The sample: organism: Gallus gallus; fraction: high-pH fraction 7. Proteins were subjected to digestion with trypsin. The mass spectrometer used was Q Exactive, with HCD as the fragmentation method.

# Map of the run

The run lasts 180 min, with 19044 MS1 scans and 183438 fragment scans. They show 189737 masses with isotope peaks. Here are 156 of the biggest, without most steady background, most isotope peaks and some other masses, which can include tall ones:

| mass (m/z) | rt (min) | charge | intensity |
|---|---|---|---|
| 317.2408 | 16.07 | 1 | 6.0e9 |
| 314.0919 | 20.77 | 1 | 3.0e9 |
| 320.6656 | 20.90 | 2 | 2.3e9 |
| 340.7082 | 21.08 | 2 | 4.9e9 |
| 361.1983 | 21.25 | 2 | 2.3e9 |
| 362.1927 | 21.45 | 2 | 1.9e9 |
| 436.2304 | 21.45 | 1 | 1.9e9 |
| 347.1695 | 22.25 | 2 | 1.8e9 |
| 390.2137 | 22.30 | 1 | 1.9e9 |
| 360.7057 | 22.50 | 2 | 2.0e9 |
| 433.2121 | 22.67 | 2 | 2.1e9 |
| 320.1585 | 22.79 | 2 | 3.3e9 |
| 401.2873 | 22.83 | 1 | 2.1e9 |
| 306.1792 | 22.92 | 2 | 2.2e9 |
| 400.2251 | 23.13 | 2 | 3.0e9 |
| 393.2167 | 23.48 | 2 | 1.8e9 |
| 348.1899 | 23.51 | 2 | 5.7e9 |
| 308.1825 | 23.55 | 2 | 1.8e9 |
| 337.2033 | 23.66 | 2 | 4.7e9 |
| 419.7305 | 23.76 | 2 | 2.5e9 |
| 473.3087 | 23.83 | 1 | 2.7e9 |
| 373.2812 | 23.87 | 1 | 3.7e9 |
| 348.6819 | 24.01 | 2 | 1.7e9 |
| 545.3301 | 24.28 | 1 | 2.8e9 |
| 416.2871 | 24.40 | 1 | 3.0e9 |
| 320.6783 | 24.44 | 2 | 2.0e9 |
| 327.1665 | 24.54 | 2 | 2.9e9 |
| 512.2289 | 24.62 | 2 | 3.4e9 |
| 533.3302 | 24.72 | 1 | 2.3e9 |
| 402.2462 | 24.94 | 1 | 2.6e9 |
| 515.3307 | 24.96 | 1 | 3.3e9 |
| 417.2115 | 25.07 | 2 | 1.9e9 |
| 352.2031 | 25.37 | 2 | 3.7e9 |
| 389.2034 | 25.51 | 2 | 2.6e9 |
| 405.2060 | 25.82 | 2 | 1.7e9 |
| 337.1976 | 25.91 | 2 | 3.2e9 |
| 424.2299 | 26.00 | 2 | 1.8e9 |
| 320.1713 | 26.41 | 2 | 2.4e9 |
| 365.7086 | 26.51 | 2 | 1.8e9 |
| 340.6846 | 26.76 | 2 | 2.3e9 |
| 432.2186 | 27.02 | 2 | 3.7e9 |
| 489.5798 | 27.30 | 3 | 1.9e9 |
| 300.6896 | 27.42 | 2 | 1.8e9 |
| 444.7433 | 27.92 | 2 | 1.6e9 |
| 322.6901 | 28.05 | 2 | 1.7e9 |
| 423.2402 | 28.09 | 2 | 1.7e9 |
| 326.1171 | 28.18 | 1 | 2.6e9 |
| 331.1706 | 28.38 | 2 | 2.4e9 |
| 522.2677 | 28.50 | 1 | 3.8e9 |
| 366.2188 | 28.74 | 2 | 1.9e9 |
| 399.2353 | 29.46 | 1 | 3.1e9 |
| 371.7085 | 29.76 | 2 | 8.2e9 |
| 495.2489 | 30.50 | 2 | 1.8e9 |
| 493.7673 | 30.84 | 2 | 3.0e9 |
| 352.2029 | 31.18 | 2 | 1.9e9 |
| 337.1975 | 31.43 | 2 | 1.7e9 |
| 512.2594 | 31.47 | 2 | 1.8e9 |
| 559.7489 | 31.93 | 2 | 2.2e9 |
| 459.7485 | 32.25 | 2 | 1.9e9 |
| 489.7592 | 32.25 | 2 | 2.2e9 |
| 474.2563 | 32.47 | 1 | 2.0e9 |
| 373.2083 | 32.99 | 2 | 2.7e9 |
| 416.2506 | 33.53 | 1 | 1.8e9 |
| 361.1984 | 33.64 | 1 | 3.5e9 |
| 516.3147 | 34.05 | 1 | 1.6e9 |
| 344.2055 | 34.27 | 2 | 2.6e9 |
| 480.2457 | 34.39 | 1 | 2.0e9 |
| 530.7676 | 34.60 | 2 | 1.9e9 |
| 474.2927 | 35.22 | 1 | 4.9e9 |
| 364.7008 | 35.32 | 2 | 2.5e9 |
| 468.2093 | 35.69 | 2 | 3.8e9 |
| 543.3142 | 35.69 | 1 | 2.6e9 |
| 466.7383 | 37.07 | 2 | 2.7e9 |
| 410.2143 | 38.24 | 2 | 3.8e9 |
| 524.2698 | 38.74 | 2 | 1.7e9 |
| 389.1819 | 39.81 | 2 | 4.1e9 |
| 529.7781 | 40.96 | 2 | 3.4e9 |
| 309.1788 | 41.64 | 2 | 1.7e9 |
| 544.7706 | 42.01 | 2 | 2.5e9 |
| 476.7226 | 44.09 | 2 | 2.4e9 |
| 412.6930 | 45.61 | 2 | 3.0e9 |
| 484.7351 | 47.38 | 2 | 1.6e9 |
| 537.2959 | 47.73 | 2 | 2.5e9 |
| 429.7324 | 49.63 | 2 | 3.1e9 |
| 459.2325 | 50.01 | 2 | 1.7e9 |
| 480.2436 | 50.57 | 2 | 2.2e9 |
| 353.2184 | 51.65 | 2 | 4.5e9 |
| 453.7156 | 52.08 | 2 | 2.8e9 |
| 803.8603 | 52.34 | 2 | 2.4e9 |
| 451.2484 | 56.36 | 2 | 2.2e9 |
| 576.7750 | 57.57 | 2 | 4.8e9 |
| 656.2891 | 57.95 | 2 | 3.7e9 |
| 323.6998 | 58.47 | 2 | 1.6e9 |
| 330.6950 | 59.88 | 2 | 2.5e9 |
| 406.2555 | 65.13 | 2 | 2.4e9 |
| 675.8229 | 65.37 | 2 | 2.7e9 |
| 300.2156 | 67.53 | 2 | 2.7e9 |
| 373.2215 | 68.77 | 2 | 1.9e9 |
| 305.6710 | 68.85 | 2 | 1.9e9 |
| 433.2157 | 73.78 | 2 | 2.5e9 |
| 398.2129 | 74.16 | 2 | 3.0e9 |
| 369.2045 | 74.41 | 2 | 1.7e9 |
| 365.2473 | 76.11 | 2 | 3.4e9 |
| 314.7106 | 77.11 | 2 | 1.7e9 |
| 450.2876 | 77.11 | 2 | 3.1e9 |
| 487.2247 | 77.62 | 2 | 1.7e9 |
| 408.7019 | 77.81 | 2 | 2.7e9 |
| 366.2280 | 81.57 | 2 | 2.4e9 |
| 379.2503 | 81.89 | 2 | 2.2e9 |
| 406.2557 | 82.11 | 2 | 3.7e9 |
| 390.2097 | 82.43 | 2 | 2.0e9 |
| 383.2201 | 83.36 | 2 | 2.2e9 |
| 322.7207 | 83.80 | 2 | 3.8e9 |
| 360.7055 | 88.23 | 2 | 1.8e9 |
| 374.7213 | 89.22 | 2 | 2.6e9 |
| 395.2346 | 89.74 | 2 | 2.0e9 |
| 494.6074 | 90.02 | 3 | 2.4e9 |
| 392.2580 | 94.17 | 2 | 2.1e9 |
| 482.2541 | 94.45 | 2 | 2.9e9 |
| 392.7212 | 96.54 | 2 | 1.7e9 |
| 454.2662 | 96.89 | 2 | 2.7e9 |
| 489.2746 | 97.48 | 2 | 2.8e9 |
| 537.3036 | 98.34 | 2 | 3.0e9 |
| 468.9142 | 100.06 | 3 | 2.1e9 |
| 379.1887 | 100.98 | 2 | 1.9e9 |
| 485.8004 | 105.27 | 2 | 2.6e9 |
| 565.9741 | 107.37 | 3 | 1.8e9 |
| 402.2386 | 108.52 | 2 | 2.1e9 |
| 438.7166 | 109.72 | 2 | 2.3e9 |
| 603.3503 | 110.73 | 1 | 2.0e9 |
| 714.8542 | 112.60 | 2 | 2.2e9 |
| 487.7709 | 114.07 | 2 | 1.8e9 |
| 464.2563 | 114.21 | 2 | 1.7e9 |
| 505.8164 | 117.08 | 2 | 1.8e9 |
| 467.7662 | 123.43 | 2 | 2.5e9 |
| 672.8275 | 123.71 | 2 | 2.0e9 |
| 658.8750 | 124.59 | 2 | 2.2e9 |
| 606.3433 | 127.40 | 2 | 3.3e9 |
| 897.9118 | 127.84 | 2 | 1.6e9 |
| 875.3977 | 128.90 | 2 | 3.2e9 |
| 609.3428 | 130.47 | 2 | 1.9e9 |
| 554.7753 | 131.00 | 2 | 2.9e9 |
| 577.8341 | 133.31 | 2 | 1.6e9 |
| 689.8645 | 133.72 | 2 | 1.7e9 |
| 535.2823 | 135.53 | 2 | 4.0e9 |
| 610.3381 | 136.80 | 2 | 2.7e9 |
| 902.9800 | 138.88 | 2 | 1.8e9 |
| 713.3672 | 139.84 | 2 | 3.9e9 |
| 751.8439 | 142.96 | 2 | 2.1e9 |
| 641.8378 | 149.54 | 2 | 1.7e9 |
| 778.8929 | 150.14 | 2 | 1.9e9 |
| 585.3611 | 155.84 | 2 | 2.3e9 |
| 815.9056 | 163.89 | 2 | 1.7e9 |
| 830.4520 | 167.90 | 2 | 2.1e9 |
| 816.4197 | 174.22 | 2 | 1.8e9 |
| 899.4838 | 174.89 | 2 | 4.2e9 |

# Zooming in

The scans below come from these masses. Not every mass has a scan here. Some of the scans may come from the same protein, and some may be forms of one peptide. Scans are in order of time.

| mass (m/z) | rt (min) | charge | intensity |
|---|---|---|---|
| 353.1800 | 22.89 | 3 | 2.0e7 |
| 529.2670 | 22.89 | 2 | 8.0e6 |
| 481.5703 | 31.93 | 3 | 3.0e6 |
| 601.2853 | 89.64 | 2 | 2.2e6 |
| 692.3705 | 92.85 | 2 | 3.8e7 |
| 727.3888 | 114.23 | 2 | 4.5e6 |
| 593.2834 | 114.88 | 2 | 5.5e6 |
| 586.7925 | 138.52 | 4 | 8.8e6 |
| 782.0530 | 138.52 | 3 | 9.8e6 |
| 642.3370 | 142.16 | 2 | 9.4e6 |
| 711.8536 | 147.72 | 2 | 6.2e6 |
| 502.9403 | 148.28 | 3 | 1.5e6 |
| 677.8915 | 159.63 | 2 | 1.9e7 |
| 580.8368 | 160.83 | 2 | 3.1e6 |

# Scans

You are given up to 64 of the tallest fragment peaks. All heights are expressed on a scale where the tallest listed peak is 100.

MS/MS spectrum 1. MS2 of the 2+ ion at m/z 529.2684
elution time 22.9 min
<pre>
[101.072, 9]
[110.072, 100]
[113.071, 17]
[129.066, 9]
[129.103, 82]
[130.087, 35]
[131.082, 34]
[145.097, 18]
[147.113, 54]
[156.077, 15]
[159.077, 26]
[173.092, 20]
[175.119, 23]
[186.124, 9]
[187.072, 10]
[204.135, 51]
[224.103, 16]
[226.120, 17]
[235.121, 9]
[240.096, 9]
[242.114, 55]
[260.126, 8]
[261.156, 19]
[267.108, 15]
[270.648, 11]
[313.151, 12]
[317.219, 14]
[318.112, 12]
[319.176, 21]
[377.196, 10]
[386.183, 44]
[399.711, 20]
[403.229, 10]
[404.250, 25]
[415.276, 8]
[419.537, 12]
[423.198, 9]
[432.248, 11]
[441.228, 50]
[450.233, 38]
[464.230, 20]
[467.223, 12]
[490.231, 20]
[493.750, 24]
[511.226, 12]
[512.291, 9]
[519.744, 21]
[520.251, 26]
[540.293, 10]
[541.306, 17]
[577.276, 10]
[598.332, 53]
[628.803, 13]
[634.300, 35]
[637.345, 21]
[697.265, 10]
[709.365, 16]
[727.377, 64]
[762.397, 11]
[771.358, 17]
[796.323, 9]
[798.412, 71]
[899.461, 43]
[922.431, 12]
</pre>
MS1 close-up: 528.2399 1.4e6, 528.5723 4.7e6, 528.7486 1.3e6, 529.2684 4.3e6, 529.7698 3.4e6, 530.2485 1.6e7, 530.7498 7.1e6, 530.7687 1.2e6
Likeliest peptide: ASTAEGHSIGK (99%)
Fragment assignments: 110.07 [imm. H]; 129.10 [y1-H2O]; 130.09 [y1-NH3]; 131.08 [a2]; 145.10 [internal TA-CO]; 147.11 [y1]; 159.08 [b2]; 173.09 [internal TA]; 186.12 [y2-H2O]; 187.07 [internal EG]; 204.14 [y2]; 242.11 [b3-H2O]; 260.13 [b3]; 313.15 [b4-H2O]; 317.22 [y3]; 399.71 [y8++]; 404.25 [y4]; 441.23 [y9-H2O++]; 450.23 [y9++]; 493.75 [y10++]; 541.31 [y5]; 598.33 [y6]; 709.37 [y7-H2O]; 727.38 [y7]; 798.41 [y8]; 899.46 [y9]

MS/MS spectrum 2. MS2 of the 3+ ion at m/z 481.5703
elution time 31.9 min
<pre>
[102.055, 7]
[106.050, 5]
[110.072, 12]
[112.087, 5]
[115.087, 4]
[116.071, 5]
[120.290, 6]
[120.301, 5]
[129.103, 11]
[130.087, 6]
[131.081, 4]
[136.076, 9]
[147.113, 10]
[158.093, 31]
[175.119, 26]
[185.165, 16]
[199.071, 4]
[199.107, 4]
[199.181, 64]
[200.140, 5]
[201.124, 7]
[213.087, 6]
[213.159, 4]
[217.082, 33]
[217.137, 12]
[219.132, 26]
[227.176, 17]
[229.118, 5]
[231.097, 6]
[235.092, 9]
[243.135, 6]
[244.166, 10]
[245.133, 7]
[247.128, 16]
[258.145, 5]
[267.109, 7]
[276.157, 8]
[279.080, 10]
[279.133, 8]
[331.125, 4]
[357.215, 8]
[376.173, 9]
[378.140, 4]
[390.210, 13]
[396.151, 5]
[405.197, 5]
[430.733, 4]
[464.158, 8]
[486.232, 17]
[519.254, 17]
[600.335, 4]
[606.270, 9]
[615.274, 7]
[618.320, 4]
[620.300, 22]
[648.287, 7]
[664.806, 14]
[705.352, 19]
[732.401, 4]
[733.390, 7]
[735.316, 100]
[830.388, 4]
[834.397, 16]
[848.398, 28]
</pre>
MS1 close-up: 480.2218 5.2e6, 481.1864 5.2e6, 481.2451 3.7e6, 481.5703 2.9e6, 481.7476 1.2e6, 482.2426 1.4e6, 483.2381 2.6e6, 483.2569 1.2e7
Likeliest peptide: IVEEHESVEQSR with an M+1 precursor (99%)
Fragment assignments: 102.06 [imm. E]; 110.07 [imm. H]; 112.09 [imm. R-NH3]; 158.09 [y1-NH3]; 175.12 [y1]; 185.17 [a2]; 213.16 [b2]; 378.14 [internal EEH-H2O]; 390.21 [y3]; 396.15 [internal EEH]; 486.23 [y8++]; 519.25 [y4]; 606.27 [y10-H2O++]; 615.27 [y10++]; 618.32 [y5]; 664.81 [y11++]; 705.35 [y6]; 834.40 [y7]

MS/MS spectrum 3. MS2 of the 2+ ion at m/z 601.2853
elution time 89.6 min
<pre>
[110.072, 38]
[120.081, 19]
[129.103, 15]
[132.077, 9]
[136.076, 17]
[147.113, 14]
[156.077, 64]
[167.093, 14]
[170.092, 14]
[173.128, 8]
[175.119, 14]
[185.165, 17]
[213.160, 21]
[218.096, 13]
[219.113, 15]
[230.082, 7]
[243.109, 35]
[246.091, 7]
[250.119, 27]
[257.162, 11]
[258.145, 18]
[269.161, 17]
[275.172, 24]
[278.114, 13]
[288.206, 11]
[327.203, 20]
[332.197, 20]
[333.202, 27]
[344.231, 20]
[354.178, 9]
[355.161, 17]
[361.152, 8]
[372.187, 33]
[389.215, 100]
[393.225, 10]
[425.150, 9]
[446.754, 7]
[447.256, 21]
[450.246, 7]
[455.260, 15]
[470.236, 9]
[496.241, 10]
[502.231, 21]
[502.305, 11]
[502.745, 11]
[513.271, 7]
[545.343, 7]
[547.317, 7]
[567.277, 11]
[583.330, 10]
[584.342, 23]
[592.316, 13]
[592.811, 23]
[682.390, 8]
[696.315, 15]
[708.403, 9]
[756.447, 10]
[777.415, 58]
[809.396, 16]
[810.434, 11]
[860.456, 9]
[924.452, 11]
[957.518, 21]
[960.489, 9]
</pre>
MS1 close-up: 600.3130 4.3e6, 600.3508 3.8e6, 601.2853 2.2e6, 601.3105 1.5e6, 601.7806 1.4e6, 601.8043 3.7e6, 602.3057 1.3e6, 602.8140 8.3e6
Likeliest peptide: NYM[Oxidation]PLAFSDK (90%)
Fragment assignments: 120.08 [imm. F]; 129.10 [y1-H2O]; 136.08 [imm. Y]; 147.11 [y1]; 250.12 [a2]; 278.11 [b2]; 332.20 [internal LAF]; 361.15 [b3-CH4SO]; 389.22 [y7++]; 425.15 [b3]; 496.24 [y4]; 567.28 [y5]; 777.42 [y7]; 860.46 [y8-CH4SO]; 924.45 [y8]

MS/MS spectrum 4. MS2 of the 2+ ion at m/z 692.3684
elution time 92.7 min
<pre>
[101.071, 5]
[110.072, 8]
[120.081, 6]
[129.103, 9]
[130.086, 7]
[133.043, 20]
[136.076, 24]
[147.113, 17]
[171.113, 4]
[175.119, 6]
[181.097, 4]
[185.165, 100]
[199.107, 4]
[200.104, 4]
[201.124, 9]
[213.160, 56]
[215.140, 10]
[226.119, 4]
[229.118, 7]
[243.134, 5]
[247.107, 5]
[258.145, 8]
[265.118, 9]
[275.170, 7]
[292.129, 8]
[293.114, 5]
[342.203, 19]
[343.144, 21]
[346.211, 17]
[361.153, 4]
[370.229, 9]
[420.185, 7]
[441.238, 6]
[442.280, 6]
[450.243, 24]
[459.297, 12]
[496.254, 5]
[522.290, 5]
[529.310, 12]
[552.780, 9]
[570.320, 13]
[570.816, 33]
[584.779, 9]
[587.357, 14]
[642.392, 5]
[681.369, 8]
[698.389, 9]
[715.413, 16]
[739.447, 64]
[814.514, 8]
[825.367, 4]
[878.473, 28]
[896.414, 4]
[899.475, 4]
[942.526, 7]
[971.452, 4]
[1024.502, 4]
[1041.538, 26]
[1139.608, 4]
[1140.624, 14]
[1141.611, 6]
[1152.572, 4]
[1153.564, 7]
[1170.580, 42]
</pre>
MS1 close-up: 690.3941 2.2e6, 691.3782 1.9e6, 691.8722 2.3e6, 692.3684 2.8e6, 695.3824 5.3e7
Likeliest peptide: LVEYYQQLAQK with an M+1 precursor (99%)
Fragment assignments: 101.07 [imm. Q]; 129.10 [y1-H2O]; 130.09 [y1-NH3]; 136.08 [imm. Y]; 147.11 [y1]; 185.17 [a2]; 200.10 [internal AQ]; 201.12 [internal VE-CO]; 213.16 [b2]; 229.12 [internal VE]; 258.15 [y2-NH3]; 265.12 [internal EY-CO]; 275.17 [y2]; 292.13 [internal YQ]; 293.11 [internal EY]; 342.20 [b3]; 346.21 [y3]; 459.30 [y4]; 570.32 [y5-NH3]; 587.36 [y5]; 698.39 [y6-NH3]; 715.41 [y6]; 878.47 [y7]; 1024.50 [y8-NH3]; 1041.54 [y8]; 1152.57 [y9-H2O]; 1153.56 [y9-NH3]; 1170.58 [y9]

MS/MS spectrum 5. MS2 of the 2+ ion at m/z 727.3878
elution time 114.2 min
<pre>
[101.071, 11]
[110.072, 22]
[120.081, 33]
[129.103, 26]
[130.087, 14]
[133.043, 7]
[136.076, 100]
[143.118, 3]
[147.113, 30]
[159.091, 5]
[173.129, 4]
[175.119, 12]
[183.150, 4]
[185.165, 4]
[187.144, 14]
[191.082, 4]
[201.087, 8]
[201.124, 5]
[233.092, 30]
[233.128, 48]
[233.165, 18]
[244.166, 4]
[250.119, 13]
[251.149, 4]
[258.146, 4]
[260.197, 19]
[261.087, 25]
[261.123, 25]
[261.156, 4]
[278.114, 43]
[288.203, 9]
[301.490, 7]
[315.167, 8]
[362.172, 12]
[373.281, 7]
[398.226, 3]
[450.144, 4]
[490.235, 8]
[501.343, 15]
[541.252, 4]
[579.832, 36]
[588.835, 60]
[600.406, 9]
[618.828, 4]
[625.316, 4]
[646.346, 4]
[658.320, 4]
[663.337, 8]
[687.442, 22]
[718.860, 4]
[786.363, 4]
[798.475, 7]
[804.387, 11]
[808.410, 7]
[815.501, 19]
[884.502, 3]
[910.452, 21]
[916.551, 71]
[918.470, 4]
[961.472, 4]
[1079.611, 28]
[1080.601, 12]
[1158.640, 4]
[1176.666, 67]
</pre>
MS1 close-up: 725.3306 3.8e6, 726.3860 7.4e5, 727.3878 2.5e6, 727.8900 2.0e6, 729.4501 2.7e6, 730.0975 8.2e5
Likeliest peptide: YNPYTQSVQILK (99%)
Fragment assignments: 101.07 [imm. Q]; 129.10 [y1-H2O]; 130.09 [y1-NH3]; 136.08 [imm. Y]; 147.11 [y1]; 233.13 [internal PY-CO]; 250.12 [a2]; 260.20 [y2]; 261.09 [b2-NH3]; 261.12 [internal PY]; 278.11 [b2]; 315.17 [internal QSV]; 362.17 [internal PYT]; 373.28 [y3]; 490.24 [internal PYTQ]; 501.34 [y4]; 579.83 [y10-H2O++]; 588.84 [y10++]; 600.41 [y5]; 687.44 [y6]; 798.48 [y7-NH3]; 815.50 [y7]; 916.55 [y8]; 1079.61 [y9]; 1176.67 [y10]

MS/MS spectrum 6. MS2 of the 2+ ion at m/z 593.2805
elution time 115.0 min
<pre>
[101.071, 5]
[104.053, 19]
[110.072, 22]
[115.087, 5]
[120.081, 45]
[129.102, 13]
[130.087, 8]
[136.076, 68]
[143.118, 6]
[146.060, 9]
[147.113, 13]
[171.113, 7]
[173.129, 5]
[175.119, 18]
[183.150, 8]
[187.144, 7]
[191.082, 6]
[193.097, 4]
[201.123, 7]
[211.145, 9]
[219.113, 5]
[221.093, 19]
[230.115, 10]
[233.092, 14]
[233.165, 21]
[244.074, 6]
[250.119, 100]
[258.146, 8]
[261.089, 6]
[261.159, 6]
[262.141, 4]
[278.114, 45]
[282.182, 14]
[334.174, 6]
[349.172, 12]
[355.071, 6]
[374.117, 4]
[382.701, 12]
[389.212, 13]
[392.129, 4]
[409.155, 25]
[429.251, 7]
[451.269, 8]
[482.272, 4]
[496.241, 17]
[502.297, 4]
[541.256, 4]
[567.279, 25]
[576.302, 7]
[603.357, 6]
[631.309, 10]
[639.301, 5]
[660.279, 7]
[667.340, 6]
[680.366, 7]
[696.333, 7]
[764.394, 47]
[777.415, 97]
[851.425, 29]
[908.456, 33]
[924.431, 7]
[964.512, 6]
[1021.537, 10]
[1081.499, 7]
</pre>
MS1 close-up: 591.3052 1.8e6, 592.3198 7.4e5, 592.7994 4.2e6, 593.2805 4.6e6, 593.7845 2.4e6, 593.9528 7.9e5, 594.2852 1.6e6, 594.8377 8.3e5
Against scan 3, the neutral mass is about 16.01 Da lighter. Shared peaks include that scan's b2, y1, y4, y5, y7 and y7++. Moved by the same mass: that scan's y8 to 908.46.
Likeliest peptide: NYMPLAFSDK (90%)
Fragment assignments: 104.05 [imm. M]; 120.08 [imm. F]; 129.10 [y1-H2O]; 130.09 [y1-NH3]; 136.08 [imm. Y]; 147.11 [y1]; 183.15 [internal PL-CO]; 211.15 [internal PL]; 219.11 [internal AF]; 250.12 [a2]; 261.09 [b2-NH3]; 262.14 [y2]; 278.11 [b2]; 282.18 [internal PLA]; 349.17 [y3]; 389.21 [y7++]; 392.13 [b3-NH3]; 409.16 [b3]; 429.25 [internal PLAF]; 496.24 [y4]; 567.28 [y5]; 631.31 [internal PLAFSD]; 680.37 [y6]; 777.42 [y7]; 908.46 [y8]; 924.43 [b8]
Looks chimeric with: YGLSPTDYIR [z=2] - 175.12 [y1]; 221.09 [b2]; 334.17 [b3]; 451.27 [y3]; 667.34 [y5]; 764.39 [y6]; 851.43 [y7]; 964.51 [y8]; 1021.54 [y9]

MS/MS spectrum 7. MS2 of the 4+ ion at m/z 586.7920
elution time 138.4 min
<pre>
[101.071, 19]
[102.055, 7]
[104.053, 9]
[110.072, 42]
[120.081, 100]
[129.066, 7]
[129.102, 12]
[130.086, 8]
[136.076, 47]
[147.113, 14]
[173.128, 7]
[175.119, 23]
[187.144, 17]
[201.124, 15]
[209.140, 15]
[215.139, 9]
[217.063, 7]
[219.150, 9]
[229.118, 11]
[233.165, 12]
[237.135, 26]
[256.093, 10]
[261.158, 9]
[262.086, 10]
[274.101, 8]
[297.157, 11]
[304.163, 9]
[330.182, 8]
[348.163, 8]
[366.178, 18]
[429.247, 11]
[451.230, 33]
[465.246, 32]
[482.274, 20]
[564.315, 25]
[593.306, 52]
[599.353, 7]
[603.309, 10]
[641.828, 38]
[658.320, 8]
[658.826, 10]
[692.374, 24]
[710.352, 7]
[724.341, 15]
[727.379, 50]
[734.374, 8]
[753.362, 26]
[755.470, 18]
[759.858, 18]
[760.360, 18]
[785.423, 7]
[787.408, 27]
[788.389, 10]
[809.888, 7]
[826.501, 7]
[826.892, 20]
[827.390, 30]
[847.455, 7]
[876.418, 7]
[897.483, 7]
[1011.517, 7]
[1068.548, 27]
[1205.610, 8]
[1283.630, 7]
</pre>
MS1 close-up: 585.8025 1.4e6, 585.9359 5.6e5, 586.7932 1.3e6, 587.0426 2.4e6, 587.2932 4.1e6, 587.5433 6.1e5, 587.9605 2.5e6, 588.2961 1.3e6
Likeliest peptide: HVEVQVFGDQHGNAVYLFER (99%)
Fragment assignments: 101.07 [imm. Q]; 102.06 [imm. E]; 110.07 [imm. H]; 120.08 [imm. F]; 136.08 [imm. Y]; 175.12 [y1]; 201.12 [internal VE-CO]; 209.14 [a2]; 229.12 [internal VE]; 233.17 [internal LF-CO]; 237.14 [b2]; 261.16 [internal LF]; 297.16 [b5++]; 304.16 [y2]; 348.16 [b3-H2O]; 366.18 [b3]; 451.23 [y3]; 465.25 [b4]; 564.32 [y4]; 593.31 [b5]; 603.31 [y10++]; 658.32 [b12-H2O++]; 658.83 [y11-NH3++]; 692.37 [b6]; 710.35 [y5-NH3]; 724.34 [b13++]; 727.38 [y5]; 753.36 [y13++]; 759.86 [b14++]; 760.36 [b14++ iso1]; 826.89 [y14++]; 827.39 [y14++ iso1]; 897.48 [y7]; 1068.55 [y9]; 1205.61 [y10]

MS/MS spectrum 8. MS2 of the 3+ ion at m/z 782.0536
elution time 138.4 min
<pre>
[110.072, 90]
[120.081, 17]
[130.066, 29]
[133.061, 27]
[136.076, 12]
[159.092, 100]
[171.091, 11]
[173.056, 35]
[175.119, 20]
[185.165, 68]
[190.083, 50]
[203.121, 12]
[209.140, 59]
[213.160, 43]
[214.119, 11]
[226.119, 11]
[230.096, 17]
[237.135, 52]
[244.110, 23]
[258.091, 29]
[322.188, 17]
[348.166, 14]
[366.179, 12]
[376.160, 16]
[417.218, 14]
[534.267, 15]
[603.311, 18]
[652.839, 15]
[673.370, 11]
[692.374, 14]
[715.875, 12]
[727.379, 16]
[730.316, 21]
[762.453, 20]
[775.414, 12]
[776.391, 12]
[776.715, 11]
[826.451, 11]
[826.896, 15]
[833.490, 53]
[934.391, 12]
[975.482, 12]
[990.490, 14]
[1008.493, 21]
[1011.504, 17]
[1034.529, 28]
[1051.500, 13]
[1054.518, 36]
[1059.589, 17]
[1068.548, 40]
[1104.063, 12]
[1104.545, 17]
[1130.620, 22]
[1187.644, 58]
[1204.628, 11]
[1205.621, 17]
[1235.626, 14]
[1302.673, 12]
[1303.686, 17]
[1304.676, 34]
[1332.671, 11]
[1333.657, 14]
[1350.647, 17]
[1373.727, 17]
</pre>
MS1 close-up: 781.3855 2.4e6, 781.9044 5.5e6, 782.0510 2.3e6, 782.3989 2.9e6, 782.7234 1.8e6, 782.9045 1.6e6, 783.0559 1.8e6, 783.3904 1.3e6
Same neutral mass as scan 7, in a different charge state and at about the same time. The peaks in common include that scan's b3, b6, y1, y5, y9, y10, y10++ and y14++.
Likeliest peptide: HVEVQVFGDQHGNAVYLFER (99%)
Fragment assignments: 110.07 [imm. H]; 120.08 [imm. F]; 136.08 [imm. Y]; 175.12 [y1]; 209.14 [a2]; 226.12 [y3++]; 237.14 [b2]; 348.17 [b3-H2O]; 366.18 [b3]; 603.31 [y10++]; 692.37 [b6]; 727.38 [y5]; 776.39 [precursor-NH3+++]; 826.45 [y6]; 826.90 [y14++]; 1011.50 [b9]; 1054.52 [y18++]; 1068.55 [y9]; 1104.06 [y19++]; 1205.62 [y10]; 1333.66 [y11]

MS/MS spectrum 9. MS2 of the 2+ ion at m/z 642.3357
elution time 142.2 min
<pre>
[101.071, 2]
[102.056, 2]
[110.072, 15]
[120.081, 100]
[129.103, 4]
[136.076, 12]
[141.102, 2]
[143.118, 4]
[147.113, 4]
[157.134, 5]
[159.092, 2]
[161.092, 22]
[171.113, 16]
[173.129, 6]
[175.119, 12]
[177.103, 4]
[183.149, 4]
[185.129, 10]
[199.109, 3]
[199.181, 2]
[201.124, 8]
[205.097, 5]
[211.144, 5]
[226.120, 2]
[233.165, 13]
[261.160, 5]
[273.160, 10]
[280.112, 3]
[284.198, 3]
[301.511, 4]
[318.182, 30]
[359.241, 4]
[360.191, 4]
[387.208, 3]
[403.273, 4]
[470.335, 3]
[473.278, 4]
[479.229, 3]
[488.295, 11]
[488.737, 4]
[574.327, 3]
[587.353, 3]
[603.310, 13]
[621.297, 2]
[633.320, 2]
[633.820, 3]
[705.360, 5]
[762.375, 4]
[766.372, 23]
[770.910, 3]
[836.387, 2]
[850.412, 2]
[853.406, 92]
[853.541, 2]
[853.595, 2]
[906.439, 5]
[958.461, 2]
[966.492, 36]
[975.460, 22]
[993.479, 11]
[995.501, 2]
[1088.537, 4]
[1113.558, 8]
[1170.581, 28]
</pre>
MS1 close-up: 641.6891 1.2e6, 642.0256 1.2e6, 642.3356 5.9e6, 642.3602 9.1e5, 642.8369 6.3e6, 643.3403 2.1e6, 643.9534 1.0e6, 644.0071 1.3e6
Likeliest peptide: IGFLSYDEALR (99%)
Fragment assignments: 102.06 [imm. E]; 120.08 [imm. F]; 136.08 [imm. Y]; 143.12 [a2]; 157.13 [internal AL-CO]; 171.11 [b2]; 173.13 [internal LS-CO]; 175.12 [y1]; 177.10 [internal GF-CO]; 185.13 [internal AL]; 201.12 [internal LS]; 205.10 [internal GF]; 233.17 [internal FL-CO]; 261.16 [internal FL]; 318.18 [b3]; 359.24 [y3]; 603.31 [y5]; 633.82 [precursor-NH3++]; 766.37 [y6]; 836.39 [y7-NH3]; 853.41 [y7]; 966.49 [y8]; 1113.56 [y9]; 1170.58 [y10]

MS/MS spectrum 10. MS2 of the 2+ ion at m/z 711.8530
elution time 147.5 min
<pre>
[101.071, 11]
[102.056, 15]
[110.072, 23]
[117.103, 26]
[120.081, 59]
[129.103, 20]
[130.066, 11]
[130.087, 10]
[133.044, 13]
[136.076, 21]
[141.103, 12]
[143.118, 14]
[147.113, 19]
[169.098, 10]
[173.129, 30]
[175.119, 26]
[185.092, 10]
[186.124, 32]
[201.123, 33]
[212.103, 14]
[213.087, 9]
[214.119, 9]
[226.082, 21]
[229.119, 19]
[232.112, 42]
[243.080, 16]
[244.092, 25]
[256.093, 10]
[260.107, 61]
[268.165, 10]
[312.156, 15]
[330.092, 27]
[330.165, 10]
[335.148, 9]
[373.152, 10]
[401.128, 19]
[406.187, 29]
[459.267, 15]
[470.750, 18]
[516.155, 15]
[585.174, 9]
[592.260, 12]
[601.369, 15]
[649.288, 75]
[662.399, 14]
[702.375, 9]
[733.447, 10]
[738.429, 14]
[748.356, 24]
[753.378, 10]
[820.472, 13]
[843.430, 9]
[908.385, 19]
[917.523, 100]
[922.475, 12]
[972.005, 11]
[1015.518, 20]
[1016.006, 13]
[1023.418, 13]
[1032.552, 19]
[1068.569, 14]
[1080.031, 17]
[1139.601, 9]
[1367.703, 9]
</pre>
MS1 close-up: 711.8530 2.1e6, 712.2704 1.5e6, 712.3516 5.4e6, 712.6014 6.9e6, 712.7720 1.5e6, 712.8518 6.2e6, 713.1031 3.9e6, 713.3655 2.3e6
Likeliest peptide: ENFDPSAFLVQR (99%)
Fragment assignments: 101.07 [imm. Q]; 102.06 [a1]; 120.08 [imm. F]; 175.12 [y1]; 226.08 [b2-H2O]; 244.09 [b2]; 373.15 [b3-H2O]; 459.27 [y8++]; 662.40 [y5]; 733.45 [y6]; 820.47 [y7]; 908.39 [b8]; 917.52 [y8]; 1015.52 [y9-NH3]; 1032.55 [y9]

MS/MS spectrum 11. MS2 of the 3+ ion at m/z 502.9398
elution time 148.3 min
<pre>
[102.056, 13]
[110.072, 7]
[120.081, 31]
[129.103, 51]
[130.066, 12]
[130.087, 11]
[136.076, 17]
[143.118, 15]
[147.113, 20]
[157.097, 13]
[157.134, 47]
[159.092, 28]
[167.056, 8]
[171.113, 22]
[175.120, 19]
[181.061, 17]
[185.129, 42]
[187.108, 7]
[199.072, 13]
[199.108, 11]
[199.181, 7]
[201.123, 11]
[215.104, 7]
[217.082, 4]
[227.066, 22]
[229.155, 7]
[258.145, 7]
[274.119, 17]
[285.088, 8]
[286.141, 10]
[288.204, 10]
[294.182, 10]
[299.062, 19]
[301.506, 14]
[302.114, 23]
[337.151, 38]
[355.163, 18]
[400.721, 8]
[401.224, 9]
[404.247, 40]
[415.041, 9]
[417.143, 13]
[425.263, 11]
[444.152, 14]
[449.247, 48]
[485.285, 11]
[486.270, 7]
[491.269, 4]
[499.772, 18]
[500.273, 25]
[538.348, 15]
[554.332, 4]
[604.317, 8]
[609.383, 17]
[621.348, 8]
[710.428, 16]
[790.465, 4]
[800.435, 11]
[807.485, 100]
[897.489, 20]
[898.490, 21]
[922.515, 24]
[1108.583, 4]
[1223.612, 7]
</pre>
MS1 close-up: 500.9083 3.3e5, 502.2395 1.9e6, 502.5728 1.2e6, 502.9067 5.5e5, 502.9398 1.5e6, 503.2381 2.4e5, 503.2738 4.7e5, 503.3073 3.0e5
Likeliest peptide: IAVDWDPTALHLR (99%)
Fragment assignments: 110.07 [imm. H]; 157.13 [a2]; 159.09 [imm. W]; 175.12 [y1]; 185.13 [b2]; 286.14 [internal AVD]; 288.20 [y2]; 404.25 [y7++]; 417.14 [internal DWD]; 425.26 [y3]; 538.35 [y4]; 609.38 [y5]; 710.43 [y6]; 790.47 [y7-NH3]; 807.49 [y7]; 922.52 [y8]; 1108.58 [y9]; 1223.61 [y10]

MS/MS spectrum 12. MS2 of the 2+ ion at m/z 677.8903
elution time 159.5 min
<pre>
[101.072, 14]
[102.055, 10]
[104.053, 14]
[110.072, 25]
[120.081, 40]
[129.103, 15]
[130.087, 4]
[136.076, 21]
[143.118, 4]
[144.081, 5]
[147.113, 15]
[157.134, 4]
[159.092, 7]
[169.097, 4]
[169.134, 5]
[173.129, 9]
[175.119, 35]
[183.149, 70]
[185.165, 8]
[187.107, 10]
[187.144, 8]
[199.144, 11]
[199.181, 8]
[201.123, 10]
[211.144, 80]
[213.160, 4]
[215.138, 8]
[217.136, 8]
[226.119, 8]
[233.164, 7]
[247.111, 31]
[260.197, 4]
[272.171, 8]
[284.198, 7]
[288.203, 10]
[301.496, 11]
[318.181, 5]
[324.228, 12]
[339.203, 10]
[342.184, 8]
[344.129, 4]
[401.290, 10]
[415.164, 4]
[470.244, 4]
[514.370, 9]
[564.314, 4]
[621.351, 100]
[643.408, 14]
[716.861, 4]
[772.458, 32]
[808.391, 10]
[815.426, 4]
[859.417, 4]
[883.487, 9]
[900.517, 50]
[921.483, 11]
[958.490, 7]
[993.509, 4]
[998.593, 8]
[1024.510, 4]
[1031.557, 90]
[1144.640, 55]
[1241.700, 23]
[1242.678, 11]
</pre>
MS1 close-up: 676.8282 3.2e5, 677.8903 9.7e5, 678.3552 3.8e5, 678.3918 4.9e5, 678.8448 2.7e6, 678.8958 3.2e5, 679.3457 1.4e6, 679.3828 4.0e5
Likeliest peptide: IPLMQEEILLR (99%)
Fragment assignments: 101.07 [imm. Q]; 102.06 [imm. E]; 104.05 [imm. M]; 175.12 [y1]; 183.15 [a2]; 211.14 [b2]; 288.20 [y2]; 324.23 [b3]; 342.18 [internal PLM]; 401.29 [y3]; 470.24 [internal PLMQ]; 514.37 [y4]; 564.31 [y9-NH3++]; 621.35 [y10++]; 772.46 [y6]; 883.49 [y7-NH3]; 900.52 [y7]; 1031.56 [y8]; 1144.64 [y9]; 1241.70 [y10]

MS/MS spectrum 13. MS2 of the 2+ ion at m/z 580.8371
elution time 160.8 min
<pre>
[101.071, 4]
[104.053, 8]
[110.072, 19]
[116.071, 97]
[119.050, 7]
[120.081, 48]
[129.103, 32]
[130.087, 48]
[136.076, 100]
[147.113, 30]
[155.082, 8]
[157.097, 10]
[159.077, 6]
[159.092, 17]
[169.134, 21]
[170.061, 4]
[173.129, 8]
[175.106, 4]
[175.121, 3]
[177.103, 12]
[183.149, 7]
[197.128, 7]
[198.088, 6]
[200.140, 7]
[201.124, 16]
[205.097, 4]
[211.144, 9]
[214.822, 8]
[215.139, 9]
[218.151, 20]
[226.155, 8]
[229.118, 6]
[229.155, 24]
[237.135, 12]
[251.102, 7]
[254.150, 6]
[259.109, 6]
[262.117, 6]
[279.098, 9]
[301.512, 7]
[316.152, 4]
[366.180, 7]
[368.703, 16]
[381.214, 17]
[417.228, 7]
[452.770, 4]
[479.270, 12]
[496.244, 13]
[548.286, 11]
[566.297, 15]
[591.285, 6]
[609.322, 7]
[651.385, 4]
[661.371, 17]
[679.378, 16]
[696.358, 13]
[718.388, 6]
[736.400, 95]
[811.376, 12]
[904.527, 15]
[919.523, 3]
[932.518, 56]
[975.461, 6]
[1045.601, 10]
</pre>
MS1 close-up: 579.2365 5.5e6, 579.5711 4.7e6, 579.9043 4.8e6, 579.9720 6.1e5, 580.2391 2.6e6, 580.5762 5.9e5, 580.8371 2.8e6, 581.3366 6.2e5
Likeliest peptide: HVELSLGPVLP (99%)
Fragment assignments: 110.07 [imm. H]; 116.07 [y1]; 155.08 [internal GP]; 169.13 [internal PV-CO]; 173.13 [internal LS-CO]; 197.13 [internal PV]; 201.12 [internal LS]; 211.14 [y2-H2O]; 229.12 [internal VE]; 229.16 [y2]; 237.14 [b2]; 254.15 [internal GPV]; 366.18 [b3]; 368.70 [b7++]; 417.23 [b8++]; 479.27 [b4]; 548.29 [b5-H2O]; 566.30 [b5]; 651.39 [a6]; 661.37 [b6-H2O]; 679.38 [b6]; 718.39 [b7-H2O]; 736.40 [b7]; 904.53 [a9]; 932.52 [b9]; 1045.60 [b10]

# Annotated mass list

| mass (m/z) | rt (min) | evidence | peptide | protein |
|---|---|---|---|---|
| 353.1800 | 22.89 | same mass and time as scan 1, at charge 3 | ASTAEGHSIGK | Methylcrotonoyl-CoA carboxylase subunit alpha, mitochondrial (Q5ZK45) |
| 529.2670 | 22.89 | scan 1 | ASTAEGHSIGK | Methylcrotonoyl-CoA carboxylase subunit alpha, mitochondrial (Q5ZK45) |
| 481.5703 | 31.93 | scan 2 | IVEEHESVEQSR with an M+1 precursor | USP6 |
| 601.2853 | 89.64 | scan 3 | NYM[Oxidation]PLAFSDK | DCTN4 |
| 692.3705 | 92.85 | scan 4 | LVEYYQQLAQK with an M+1 precursor | DCTN4 |
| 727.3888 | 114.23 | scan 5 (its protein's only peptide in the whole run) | YNPYTQSVQILK | TPH1 (rests on one peptide) |
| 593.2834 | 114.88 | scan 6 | NYMPLAFSDK | DCTN4 |
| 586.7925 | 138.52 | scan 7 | HVEVQVFGDQHGNAVYLFER | Methylcrotonoyl-CoA carboxylase subunit alpha, mitochondrial (Q5ZK45) |
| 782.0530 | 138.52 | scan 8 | HVEVQVFGDQHGNAVYLFER | Methylcrotonoyl-CoA carboxylase subunit alpha, mitochondrial (Q5ZK45) |
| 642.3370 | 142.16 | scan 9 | IGFLSYDEALR | USP6 |
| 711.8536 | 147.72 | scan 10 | ENFDPSAFLVQR | USP6 |
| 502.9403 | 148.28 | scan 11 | IAVDWDPTALHLR | USP6 |
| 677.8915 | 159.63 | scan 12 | IPLMQEEILLR | Methylcrotonoyl-CoA carboxylase subunit alpha, mitochondrial (Q5ZK45) |
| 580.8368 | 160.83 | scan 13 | HVELSLGPVLP | DCTN4 |

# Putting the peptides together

- Scans 1, 7, 8 and 12: 3 peptides of Methylcrotonoyl-CoA carboxylase subunit alpha, mitochondrial (RCJMB04_13e11, Q5ZK45). These scans cover residues 32-42, 246-265 and 359-369 of its 713 residues.
- Scans 2, 9, 10 and 11: 4 peptides of Ubiquitin carboxyl-terminal hydrolase 32 (USP6, A0A8V1AGD6). These scans cover residues 8-18, 1209-1221, 1229-1240 and 1318-1329 of its 1625 residues.
- Scans 3, 4, 6 and 13: 3 peptides of Dynactin subunit 4 (DCTN4, A0A8V0YWZ4). These scans cover residues 121-131, 146-155 and 424-434 of its 434 residues.